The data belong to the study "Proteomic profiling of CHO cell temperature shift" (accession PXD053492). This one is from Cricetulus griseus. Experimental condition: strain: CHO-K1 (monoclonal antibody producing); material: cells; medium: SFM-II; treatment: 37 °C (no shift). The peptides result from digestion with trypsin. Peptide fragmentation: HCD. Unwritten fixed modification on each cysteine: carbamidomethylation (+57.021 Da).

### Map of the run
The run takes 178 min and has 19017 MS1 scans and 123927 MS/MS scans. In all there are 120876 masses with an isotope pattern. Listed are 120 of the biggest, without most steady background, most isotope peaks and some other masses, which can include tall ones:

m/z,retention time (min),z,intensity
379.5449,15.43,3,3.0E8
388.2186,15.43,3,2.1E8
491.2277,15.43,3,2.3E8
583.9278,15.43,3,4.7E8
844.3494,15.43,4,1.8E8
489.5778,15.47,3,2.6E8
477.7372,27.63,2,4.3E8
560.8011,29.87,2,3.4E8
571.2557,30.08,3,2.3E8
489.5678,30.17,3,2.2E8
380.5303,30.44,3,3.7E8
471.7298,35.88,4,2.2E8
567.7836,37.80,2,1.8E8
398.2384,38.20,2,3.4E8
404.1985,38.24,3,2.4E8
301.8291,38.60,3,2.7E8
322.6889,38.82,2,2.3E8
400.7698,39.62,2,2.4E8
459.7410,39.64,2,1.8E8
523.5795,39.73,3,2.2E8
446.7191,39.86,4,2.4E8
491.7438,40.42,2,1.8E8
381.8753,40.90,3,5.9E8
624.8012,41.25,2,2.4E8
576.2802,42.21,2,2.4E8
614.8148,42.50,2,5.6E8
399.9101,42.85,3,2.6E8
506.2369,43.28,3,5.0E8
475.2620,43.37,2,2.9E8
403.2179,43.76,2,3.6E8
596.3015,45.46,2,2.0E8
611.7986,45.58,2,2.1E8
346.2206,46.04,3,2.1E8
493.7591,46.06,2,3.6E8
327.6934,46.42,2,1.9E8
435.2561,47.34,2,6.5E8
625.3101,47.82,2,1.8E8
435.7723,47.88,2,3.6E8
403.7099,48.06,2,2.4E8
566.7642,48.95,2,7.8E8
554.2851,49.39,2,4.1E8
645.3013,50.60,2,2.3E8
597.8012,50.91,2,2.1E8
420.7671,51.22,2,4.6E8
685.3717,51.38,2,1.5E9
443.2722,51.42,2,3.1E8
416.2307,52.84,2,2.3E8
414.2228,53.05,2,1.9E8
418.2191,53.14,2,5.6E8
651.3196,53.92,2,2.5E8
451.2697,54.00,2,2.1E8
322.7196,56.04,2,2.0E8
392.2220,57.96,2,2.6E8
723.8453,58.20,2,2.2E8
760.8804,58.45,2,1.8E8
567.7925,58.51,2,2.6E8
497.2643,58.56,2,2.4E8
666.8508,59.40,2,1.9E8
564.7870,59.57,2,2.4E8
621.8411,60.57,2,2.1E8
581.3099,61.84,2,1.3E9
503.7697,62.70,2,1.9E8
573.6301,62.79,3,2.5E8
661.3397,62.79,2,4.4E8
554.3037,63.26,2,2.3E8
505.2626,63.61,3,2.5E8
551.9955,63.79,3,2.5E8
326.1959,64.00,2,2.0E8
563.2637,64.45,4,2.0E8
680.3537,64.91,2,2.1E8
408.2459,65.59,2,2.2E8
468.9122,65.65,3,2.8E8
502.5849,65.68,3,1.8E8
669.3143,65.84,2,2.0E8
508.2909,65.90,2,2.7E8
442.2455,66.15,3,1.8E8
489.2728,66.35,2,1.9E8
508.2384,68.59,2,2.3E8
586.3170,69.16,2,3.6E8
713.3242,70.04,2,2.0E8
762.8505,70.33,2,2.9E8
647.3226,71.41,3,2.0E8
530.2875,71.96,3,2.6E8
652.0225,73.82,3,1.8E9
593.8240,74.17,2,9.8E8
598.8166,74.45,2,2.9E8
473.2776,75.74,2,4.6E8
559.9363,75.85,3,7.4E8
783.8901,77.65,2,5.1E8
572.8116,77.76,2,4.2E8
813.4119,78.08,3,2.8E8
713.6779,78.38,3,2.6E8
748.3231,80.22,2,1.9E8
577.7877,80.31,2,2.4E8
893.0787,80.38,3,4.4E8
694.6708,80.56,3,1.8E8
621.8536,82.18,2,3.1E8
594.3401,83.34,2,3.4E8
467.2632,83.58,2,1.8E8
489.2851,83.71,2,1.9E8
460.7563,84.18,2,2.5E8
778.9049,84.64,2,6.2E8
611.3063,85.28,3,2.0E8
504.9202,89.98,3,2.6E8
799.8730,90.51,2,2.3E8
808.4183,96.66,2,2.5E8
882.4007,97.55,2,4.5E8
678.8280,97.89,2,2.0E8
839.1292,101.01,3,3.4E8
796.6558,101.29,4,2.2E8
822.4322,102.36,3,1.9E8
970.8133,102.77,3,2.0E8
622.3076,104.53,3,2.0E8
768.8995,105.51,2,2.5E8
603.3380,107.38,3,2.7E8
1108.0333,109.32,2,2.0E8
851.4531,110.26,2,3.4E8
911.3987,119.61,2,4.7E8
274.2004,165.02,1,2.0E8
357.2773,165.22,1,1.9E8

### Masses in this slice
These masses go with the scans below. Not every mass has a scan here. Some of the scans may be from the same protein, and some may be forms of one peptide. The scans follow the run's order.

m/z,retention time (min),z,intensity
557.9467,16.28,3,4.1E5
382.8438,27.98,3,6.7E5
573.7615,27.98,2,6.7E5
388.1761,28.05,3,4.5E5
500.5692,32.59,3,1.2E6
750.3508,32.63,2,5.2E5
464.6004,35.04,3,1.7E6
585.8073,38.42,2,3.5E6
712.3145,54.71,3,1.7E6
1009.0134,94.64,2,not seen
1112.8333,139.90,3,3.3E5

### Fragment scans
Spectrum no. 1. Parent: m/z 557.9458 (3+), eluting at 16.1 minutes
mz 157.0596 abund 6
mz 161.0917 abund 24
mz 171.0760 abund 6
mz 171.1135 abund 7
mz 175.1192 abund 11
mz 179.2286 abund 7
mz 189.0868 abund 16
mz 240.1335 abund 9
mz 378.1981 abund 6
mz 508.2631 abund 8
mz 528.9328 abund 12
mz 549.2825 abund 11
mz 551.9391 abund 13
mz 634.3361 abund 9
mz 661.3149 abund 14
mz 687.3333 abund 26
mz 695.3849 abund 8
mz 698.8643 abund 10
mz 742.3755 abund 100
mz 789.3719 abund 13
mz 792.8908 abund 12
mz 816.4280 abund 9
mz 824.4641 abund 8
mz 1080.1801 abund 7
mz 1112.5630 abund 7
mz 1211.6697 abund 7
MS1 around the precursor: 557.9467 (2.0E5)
Putative peptide: STSERPPKQEDLER [very strong]
Source protein: TRIO and F-actin binding protein (Triobp, A0A3L7I2H0)
What each peak is: 161.0917 a(2); 171.0760 b(2)-H2O; 175.1192 y(1); 189.0868 b(2); 528.9328 y(13)³⁺; 551.9391 precursor-H2O³⁺; 634.3361 y(10)²⁺; 661.3149 y(5); 698.8643 y(11)²⁺; 742.3755 y(12)²⁺; 789.3719 y(6); 792.8908 y(13)²⁺

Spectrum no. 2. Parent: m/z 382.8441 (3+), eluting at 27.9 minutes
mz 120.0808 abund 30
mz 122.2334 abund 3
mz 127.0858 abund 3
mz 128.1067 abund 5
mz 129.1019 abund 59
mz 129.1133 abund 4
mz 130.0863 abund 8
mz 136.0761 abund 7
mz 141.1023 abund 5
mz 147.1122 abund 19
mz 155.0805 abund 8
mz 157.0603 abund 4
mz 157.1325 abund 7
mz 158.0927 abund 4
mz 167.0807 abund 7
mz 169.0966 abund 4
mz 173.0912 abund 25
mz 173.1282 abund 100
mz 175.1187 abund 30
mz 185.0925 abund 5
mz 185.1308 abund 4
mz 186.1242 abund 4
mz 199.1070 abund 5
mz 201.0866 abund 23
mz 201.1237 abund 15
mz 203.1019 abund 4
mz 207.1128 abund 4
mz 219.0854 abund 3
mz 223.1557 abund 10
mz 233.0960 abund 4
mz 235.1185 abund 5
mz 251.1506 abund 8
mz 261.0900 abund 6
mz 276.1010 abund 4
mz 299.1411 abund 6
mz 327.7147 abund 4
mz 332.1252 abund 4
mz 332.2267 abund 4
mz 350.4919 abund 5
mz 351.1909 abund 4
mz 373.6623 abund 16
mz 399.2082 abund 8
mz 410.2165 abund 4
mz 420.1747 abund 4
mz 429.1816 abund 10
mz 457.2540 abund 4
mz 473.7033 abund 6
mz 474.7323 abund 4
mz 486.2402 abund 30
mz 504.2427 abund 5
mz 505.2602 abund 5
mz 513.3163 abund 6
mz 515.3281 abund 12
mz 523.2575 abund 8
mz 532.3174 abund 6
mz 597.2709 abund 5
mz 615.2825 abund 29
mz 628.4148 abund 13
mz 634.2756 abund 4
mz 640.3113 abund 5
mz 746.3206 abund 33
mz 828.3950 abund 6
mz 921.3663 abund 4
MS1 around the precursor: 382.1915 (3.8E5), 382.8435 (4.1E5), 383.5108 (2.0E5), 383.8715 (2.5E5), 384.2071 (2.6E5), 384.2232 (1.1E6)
Putative peptide: SLAEMESSHR [very strong]
Source protein: TRIO and F-actin binding protein (Triobp, A0A3L7I2H0)
What each peak is: 129.1133 R immonium; 158.0927 y(1)-NH3; 173.0912 int AE-CO; 173.1282 a(2); 175.1187 y(1); 201.0866 int AE; 201.1237 b(2); 233.0960 int EM-CO; 261.0900 int EM; 299.1411 y(5)-H2O²⁺; 332.1252 int AEM; 373.6623 y(6)²⁺; 399.2082 y(3); 429.1816 y(7)-H2O²⁺; 473.7033 y(8)²⁺; 486.2402 y(4); 597.2709 y(5)-H2O; 615.2825 y(5); 746.3206 y(6)

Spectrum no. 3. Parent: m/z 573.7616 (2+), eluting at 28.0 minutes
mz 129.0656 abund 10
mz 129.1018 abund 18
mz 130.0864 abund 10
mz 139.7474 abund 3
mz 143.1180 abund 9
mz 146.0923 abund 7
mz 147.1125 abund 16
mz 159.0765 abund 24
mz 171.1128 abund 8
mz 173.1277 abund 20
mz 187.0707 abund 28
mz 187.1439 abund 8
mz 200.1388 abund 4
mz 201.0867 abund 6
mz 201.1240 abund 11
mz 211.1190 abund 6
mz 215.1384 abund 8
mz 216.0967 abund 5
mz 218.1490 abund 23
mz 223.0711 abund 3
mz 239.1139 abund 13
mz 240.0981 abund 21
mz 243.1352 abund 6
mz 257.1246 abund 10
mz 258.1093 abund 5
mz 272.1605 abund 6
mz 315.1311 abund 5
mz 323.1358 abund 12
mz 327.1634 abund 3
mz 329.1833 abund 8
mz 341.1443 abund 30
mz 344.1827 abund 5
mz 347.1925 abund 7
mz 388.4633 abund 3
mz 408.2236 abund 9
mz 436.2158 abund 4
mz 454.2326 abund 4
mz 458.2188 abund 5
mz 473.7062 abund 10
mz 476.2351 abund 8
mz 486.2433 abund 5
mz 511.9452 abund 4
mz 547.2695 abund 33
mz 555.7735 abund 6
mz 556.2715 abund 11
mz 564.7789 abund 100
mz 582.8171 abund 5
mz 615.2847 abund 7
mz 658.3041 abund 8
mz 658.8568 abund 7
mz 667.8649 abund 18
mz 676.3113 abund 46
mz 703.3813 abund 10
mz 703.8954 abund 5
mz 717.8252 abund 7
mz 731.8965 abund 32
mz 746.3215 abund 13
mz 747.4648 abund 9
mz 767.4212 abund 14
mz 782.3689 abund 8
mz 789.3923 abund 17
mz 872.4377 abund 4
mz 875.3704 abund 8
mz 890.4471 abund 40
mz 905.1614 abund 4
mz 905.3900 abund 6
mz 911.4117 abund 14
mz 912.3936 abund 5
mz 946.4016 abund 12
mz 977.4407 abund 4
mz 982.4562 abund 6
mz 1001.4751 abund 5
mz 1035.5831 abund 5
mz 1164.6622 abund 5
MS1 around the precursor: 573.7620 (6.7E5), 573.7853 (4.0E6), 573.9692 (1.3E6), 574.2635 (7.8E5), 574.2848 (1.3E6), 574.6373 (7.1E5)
Same neutral mass as scan 2, at another charge and at about the same time. The peaks in common include scan 2's b(2), y(4), y(5), y(6) and y(8)²⁺.
Putative peptide: SLAEMESSHR [strong]
Source protein: TRIO and F-actin binding protein (Triobp, A0A3L7I2H0)
What each peak is: 173.1277 a(2); 201.1240 b(2); 272.1605 b(3); 473.7062 y(8)²⁺; 486.2433 y(4); 615.2847 y(5); 746.3215 y(6); 875.3704 y(7); 946.4016 y(8)
Probably co-isolated: QQTLEAEEAK, charge 2, m/z 573.79; its peaks: 147.1125 y(1); 218.1490 y(2); 257.1246 b(2); 347.1925 y(3); 476.2351 y(4); 547.2695 y(5); 676.3113 y(6); 890.4471 y(8)

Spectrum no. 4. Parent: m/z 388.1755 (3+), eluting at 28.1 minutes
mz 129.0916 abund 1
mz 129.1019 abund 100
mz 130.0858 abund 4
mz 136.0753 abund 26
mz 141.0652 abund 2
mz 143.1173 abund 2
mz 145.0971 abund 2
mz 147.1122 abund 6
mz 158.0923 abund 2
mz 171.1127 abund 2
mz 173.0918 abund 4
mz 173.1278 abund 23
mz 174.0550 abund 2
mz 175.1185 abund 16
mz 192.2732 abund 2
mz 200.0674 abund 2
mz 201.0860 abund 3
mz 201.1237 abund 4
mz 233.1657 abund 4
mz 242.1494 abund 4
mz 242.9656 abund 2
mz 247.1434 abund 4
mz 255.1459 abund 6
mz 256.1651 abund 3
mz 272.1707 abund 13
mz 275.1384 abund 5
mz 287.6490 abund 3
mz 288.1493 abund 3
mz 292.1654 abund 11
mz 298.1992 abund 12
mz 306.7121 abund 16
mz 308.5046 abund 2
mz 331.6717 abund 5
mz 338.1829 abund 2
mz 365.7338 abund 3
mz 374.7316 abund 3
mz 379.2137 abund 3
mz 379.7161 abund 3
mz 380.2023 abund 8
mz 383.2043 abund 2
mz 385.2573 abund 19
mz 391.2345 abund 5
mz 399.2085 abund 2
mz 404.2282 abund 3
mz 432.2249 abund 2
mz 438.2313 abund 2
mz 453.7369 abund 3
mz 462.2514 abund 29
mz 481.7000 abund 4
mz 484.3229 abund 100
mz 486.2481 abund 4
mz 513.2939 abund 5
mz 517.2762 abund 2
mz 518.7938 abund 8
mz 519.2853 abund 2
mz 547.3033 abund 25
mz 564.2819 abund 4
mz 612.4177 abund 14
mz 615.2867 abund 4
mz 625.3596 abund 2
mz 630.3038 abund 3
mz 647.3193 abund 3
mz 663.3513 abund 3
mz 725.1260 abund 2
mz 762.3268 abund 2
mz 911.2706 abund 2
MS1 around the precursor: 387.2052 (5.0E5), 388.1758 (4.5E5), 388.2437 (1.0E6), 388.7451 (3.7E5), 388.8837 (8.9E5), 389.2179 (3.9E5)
Relative to scan 2, this peptide measures about 15.99 Da heavier. The peaks in common include scan 2's b(2), y(1), y(3), y(4) and y(5). Shifted by that mass, divided by the ion's charge: scan 2's y(6) to 762.3268, y(8)²⁺ to 481.7000.
Putative peptide: SLAEM[+15.9949]ESSHR [strong]
Source protein: TRIO and F-actin binding protein (Triobp, A0A3L7I2H0)
What each peak is: 158.0923 y(1)-NH3; 173.1278 a(2); 175.1185 y(1); 201.1237 b(2); 399.2085 y(3); 481.7000 y(8)²⁺; 486.2481 y(4); 615.2867 y(5); 762.3268 y(6)

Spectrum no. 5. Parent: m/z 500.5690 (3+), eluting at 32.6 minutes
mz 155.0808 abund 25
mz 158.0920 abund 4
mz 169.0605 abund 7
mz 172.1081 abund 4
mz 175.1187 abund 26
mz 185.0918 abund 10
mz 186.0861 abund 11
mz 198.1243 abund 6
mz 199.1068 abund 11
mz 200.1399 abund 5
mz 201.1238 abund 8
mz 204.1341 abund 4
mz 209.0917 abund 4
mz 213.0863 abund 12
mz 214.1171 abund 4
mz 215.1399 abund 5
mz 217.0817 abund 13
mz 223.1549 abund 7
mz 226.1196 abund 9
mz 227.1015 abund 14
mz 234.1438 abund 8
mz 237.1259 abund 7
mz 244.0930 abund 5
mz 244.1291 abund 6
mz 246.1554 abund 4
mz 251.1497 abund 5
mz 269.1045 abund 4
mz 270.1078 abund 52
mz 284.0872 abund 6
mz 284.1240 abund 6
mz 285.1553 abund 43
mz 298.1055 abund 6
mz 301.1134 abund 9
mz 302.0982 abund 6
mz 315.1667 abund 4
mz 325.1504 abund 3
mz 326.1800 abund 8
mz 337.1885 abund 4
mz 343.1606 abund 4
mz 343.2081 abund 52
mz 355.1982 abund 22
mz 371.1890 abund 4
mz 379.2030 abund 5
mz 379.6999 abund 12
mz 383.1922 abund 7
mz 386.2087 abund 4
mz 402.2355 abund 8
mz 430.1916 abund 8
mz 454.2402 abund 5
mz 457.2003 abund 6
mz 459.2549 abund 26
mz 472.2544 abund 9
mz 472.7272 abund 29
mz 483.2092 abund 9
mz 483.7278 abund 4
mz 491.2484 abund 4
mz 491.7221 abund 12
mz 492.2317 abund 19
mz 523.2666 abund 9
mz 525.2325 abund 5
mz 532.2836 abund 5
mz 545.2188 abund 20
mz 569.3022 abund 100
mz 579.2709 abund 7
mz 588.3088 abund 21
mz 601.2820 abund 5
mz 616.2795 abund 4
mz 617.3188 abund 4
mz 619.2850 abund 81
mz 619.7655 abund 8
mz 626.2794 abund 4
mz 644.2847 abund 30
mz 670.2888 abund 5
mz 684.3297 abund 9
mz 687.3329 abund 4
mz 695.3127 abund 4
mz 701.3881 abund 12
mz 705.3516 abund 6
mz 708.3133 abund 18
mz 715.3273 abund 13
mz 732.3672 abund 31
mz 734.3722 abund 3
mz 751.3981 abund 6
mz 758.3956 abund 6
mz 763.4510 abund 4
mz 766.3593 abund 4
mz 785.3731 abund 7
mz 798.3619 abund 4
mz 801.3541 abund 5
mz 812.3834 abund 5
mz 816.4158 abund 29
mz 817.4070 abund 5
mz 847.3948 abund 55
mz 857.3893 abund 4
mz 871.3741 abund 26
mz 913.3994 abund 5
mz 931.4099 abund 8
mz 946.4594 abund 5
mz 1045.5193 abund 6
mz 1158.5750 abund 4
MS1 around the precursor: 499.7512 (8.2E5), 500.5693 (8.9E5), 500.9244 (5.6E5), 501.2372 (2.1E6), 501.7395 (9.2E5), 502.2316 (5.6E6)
Putative peptide: DKADDVATDPEPAR [very strong]
Source protein: Clustered mitochondria protein homolog (Cluh, A0A9J7GCB7)
What each peak is: 158.0920 y(1)-NH3; 172.1081 y(3)²⁺; 175.1187 y(1); 226.1196 b(2)-H2O; 227.1015 b(2)-NH3; 244.1291 b(2); 246.1554 y(2); 285.1553 y(5)²⁺; 302.0982 int ADD; 315.1667 b(3); 326.1800 y(3)-NH3; 343.2081 y(3); 430.1916 b(4); 454.2402 y(4)-H2O; 457.2003 b(9)-H2O²⁺; 472.2544 y(4); 545.2188 b(5); 569.3022 y(5); 626.2794 b(6)-H2O; 644.2847 b(6); 684.3297 y(6); 687.3329 a(7); 715.3273 b(7); 785.3731 y(7); 798.3619 b(8)-H2O

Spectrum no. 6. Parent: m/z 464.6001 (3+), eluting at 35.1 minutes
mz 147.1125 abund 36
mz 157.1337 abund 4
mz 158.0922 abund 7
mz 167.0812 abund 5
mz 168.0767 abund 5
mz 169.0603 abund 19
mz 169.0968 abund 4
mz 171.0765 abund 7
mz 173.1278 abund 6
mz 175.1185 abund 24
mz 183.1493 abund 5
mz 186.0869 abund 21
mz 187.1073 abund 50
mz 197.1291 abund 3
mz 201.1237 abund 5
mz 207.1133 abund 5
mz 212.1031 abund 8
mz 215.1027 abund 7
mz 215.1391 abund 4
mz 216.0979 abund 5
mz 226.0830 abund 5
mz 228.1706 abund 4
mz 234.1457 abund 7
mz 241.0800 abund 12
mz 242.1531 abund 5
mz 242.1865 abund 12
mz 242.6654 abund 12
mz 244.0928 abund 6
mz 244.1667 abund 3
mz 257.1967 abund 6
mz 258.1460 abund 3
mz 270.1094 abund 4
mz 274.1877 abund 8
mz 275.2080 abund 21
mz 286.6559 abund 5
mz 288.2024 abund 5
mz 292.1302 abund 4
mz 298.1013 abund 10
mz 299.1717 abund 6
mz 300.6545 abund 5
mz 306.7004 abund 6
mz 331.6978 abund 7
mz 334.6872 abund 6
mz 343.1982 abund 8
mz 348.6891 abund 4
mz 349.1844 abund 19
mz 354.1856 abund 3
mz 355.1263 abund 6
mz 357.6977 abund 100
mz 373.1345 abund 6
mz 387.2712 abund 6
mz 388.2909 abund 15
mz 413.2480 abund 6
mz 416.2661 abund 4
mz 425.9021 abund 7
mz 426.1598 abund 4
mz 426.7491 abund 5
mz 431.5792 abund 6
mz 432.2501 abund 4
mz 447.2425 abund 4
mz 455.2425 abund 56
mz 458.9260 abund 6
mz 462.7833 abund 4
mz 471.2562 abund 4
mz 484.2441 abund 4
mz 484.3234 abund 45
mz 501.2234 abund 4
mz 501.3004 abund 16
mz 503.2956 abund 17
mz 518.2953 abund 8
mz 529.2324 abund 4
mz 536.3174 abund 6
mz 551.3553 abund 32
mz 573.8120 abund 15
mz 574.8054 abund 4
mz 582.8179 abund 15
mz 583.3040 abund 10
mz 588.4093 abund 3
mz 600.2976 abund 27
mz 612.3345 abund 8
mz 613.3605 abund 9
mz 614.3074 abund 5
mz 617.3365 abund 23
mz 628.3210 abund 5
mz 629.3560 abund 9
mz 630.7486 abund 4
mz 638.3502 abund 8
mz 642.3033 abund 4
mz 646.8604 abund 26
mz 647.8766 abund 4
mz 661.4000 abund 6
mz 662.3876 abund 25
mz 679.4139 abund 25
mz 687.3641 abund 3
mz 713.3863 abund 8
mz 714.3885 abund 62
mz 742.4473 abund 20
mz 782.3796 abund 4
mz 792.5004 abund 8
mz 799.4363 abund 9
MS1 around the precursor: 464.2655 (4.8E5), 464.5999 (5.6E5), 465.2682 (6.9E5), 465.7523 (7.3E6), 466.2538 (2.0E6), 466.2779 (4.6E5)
Putative peptide: VKENELQYLKK [very strong]
Source protein: TRIO and F-actin binding protein (Triobp, A0A3L7I2H0)
What each peak is: 147.1125 y(1); 228.1706 b(2); 257.1967 y(2)-H2O; 275.2080 y(2); 300.6545 b(5)²⁺; 331.6978 y(5)-NH3²⁺; 355.1263 int ENE-H2O; 373.1345 int ENE; 388.2909 y(3); 431.5792 y(10)³⁺; 458.9260 precursor-NH3³⁺; 471.2562 b(4); 518.2953 y(8)²⁺; 551.3553 y(4); 573.8120 y(9)-H2O²⁺; 582.8179 y(9)²⁺; 600.2976 b(5); 638.3502 y(10)-NH3²⁺; 646.8604 y(10)²⁺; 662.3876 y(5)-NH3; 679.4139 y(5); 713.3863 b(6); 792.5004 y(6)

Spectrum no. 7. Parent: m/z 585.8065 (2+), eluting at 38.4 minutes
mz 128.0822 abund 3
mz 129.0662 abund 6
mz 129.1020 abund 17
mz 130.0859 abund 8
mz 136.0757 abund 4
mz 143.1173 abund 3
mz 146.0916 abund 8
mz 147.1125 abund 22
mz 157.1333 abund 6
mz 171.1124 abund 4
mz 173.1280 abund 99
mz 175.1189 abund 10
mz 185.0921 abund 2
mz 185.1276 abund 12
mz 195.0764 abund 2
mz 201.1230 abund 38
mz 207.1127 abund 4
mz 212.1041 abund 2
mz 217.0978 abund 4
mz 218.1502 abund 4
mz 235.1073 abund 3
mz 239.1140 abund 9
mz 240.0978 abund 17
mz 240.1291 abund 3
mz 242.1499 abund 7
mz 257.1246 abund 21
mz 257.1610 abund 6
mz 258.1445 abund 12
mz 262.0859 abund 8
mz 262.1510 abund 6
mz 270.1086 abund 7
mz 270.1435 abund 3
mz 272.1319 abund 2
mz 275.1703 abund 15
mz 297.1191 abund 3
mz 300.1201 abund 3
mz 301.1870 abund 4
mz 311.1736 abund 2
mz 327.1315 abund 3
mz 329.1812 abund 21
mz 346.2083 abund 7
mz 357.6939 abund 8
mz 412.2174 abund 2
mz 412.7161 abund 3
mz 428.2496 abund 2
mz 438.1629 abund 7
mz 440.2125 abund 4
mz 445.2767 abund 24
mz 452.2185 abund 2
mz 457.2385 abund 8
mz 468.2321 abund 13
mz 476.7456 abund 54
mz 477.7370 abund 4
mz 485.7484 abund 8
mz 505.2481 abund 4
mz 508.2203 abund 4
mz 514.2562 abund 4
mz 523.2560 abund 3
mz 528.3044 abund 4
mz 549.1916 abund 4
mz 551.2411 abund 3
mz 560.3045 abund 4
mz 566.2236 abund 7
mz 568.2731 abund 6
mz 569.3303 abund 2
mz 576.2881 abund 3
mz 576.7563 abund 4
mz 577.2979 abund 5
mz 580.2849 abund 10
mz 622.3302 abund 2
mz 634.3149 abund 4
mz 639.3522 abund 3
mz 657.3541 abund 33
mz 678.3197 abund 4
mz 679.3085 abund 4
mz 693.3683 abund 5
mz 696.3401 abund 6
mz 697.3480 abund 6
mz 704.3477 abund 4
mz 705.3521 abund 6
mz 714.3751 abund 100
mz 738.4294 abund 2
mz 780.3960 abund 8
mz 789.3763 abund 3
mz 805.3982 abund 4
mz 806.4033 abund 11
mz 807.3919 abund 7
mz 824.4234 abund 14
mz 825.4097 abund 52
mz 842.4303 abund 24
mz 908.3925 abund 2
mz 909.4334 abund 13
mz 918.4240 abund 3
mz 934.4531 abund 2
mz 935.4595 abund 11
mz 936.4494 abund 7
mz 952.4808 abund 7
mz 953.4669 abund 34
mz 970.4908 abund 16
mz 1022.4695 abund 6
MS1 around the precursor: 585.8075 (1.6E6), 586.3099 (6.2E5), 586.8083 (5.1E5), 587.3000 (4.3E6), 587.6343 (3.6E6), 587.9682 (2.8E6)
Putative peptide: SLQQGPDGLQK [very strong]
Source protein: TRIO and F-actin binding protein (Triobp, A0A3L7I2H0)
What each peak is: 129.1020 y(1)-H2O; 130.0859 y(1)-NH3; 143.1173 int GL-CO; 147.1125 y(1); 171.1124 int GL; 173.1280 a(2); 201.1230 b(2); 242.1499 int LQ; 257.1246 int QQ; 257.1610 y(2)-H2O; 258.1445 y(2)-NH3; 270.1086 int GPD; 275.1703 y(2); 301.1870 a(3); 311.1736 b(3)-H2O; 327.1315 int GPDG; 329.1812 b(3); 357.6939 y(7)²⁺; 412.7161 y(8)-H2O²⁺; 428.2496 y(4)-NH3; 440.2125 b(4)-NH3; 445.2767 y(4); 457.2385 b(4); 476.7456 y(9)-H2O²⁺; 485.7484 y(9)²⁺; 514.2562 b(5); 560.3045 y(5); 577.2979 precursor-NH3²⁺; 657.3541 y(6); 697.3480 y(7)-NH3; 714.3751 y(7); 824.4234 y(8)-H2O; 825.4097 y(8)-NH3; 842.4303 y(8); 952.4808 y(9)-H2O; 953.4669 y(9)-NH3; 970.4908 y(9)

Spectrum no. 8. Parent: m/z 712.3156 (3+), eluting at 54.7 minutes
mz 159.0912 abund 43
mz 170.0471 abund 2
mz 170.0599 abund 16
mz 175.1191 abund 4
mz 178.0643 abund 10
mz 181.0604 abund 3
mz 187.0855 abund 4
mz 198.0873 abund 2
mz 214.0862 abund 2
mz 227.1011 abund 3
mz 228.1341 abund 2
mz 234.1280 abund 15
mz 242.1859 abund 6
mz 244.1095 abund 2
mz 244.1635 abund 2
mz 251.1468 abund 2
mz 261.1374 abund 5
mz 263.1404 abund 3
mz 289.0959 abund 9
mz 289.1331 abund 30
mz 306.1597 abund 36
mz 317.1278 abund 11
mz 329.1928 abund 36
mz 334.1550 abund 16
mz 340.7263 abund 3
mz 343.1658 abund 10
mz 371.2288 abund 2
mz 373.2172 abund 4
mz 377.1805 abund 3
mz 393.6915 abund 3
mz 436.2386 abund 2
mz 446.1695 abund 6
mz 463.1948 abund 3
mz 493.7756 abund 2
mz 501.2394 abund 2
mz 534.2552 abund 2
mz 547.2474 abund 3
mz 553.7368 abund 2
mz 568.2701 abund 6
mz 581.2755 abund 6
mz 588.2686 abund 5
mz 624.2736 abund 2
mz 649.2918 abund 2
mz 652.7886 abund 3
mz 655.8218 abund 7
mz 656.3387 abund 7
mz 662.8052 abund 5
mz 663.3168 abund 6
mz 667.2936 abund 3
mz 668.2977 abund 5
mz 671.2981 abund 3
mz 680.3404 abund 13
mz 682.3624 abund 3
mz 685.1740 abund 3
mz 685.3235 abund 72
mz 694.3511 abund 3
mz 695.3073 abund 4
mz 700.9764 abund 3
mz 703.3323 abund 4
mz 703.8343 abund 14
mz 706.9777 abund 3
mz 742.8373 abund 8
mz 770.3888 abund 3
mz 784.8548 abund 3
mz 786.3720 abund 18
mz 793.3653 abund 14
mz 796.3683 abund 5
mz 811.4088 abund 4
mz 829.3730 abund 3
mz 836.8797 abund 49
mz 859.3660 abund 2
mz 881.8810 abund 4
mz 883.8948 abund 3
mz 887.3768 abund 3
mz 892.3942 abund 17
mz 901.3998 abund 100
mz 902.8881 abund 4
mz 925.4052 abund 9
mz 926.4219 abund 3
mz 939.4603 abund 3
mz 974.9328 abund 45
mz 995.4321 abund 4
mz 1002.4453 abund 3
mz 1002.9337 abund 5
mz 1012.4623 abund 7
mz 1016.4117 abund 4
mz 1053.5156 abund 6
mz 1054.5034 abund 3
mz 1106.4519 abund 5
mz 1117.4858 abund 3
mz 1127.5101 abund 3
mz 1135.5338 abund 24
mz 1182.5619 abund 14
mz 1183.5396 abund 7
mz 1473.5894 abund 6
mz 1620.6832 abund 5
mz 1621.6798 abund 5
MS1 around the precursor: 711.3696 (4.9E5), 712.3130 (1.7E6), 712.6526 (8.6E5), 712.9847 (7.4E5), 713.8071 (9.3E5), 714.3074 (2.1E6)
Putative peptide: WFESTDSRNPETPSGDGPR [very strong]
Source protein: TRIO and F-actin binding protein (Triobp, A0A3L7I2H0)
What each peak is: 159.0912 W immonium; 175.1191 y(1); 227.1011 int PE; 306.1597 a(2); 329.1928 y(3); 334.1550 b(2); 343.1658 y(7)²⁺; 393.6915 y(8)²⁺; 463.1948 b(3); 501.2394 y(5); 553.7368 b(9)-NH3²⁺; 588.2686 y(6); 668.2977 y(7)-NH3; 685.3235 y(7); 742.8373 y(14)²⁺; 784.8548 y(15)-NH3²⁺; 786.3720 y(8); 793.3653 y(15)²⁺; 836.8797 y(16)²⁺; 892.3942 y(17)-H2O²⁺; 901.3998 y(17)²⁺; 974.9328 y(18)²⁺; 995.4321 y(10)-NH3; 1012.4623 y(10); 1106.4519 b(9)-NH3

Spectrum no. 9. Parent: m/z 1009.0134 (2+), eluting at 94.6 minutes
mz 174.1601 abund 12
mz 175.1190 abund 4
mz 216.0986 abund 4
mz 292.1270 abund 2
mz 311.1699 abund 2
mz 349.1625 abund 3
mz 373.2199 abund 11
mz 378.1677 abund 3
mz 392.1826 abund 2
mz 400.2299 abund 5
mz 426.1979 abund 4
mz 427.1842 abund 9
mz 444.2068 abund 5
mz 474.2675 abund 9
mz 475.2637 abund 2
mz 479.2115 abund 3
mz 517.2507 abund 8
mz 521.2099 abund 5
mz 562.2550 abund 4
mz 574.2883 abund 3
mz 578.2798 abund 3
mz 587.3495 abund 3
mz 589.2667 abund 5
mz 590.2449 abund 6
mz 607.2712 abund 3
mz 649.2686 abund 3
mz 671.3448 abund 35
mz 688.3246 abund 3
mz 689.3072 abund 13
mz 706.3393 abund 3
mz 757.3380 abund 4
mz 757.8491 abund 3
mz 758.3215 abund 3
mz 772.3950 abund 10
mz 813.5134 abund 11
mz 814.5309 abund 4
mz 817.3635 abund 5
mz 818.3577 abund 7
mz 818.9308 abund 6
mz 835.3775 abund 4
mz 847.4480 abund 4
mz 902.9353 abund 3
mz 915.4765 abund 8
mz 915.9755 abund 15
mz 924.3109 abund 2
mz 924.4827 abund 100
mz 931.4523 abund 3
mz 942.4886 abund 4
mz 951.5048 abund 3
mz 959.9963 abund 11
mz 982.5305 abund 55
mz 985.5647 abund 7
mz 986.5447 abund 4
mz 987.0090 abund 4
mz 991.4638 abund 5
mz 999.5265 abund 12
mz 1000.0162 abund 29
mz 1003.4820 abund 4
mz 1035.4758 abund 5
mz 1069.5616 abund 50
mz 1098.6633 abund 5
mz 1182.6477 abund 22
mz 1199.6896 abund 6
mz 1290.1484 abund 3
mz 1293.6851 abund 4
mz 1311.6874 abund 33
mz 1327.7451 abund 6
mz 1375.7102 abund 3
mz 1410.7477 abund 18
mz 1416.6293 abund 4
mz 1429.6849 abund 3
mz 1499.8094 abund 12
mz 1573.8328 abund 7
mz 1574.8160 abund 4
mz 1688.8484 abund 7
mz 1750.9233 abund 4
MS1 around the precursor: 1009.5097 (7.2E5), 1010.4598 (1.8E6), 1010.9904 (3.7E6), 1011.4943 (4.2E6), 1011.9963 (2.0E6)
Putative peptide: QSLDYVELSPLTPSSPQR [very strong]
Source protein: TRIO and F-actin binding protein (Triobp, A0A3L7I2H0)
What each peak is: 175.1190 y(1); 216.0986 b(2); 311.1699 b(3)-H2O; 378.1677 int DYV; 392.1826 int LDY; 400.2299 y(3); 426.1979 b(4)-H2O; 427.1842 b(4)-NH3; 444.2068 b(4); 479.2115 int SLDY; 574.2883 y(5); 589.2667 b(5)-H2O; 590.2449 b(5)-NH3; 607.2712 b(5); 671.3448 y(6); 688.3246 b(6)-H2O; 689.3072 b(6)-NH3; 706.3393 b(6); 772.3950 y(7); 817.3635 b(7)-H2O; 818.3577 b(7)-NH3; 835.3775 b(7); 982.5305 y(9); 1000.0162 precursor-H2O²⁺; 1069.5616 y(10); 1182.6477 y(11); 1293.6851 y(12)-H2O; 1311.6874 y(12); 1410.7477 y(13); 1573.8328 y(14); 1688.8484 y(15)

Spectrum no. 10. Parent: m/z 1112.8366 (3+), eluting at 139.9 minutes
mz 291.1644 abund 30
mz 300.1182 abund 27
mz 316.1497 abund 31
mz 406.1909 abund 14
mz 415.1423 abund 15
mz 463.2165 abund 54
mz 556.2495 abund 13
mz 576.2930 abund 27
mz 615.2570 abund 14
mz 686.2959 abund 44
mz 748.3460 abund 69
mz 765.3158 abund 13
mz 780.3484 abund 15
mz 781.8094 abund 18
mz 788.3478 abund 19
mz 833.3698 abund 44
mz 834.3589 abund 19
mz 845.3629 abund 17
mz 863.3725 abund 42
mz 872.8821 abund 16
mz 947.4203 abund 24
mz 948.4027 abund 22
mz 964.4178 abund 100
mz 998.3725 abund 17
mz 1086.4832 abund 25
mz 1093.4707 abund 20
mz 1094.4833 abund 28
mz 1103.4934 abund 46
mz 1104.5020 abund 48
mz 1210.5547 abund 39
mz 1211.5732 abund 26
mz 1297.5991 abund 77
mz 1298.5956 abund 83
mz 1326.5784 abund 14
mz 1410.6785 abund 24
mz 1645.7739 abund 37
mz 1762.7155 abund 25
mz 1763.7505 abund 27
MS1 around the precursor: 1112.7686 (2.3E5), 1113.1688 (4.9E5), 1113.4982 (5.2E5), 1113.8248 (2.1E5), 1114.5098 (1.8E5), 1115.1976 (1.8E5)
Putative peptide: SLDPSDAFNGVDCNSLSFLSVFTDGDLGDSGK [strong]
Source protein: Clustered mitochondria protein homolog (Cluh, A0A9J7GCB7)
What each peak is: 291.1644 y(3); 300.1182 int DPS; 316.1497 b(3); 406.1909 y(4); 415.1423 int DPSD; 463.2165 y(5); 556.2495 y(11)²⁺; 576.2930 y(6); 615.2570 b(6); 686.2959 b(7); 748.3460 y(8); 833.3698 b(8); 845.3629 y(9)-H2O; 863.3725 y(9); 947.4203 b(9); 964.4178 y(10); 1086.4832 b(11)-NH3; 1093.4707 y(11)-H2O; 1094.4833 y(11)-NH3; 1103.4934 b(11); 1104.5020 b(11) iso1; 1210.5547 y(12); 1297.5991 y(13); 1298.5956 y(13) iso1; 1410.6785 y(14); 1762.7155 b(17)-NH3

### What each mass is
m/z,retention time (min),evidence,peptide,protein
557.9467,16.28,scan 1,STSERPPKQEDLER,Triobp
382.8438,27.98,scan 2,SLAEMESSHR,Triobp
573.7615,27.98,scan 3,SLAEMESSHR,Triobp
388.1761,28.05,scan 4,SLAEM[+15.9949]ESSHR,Triobp
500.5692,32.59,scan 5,DKADDVATDPEPAR,Cluh
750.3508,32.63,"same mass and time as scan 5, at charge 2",DKADDVATDPEPAR,Cluh
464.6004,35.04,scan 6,VKENELQYLKK,Triobp
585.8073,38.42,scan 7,SLQQGPDGLQK,Triobp
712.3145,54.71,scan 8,WFESTDSRNPETPSGDGPR,Triobp
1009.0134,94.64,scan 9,QSLDYVELSPLTPSSPQR,Triobp
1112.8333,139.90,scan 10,SLDPSDAFNGVDCNSLSFLSVFTDGDLGDSGK,Cluh

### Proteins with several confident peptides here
- Scans 1, 2, 3, 4, 6, 7, 8 and 9: 6 peptides of TRIO and F-actin binding protein (Triobp, A0A3L7I2H0). These scans cover residues 203-220, 227-240, 252-270, 377-386, 442-452 and 551-561 of its 627 residues.
- Scans 5 and 10: 2 peptides of Clustered mitochondria protein homolog (Cluh, A0A9J7GCB7). These scans cover residues 179-210 and 1313-1326 of its 1348 residues.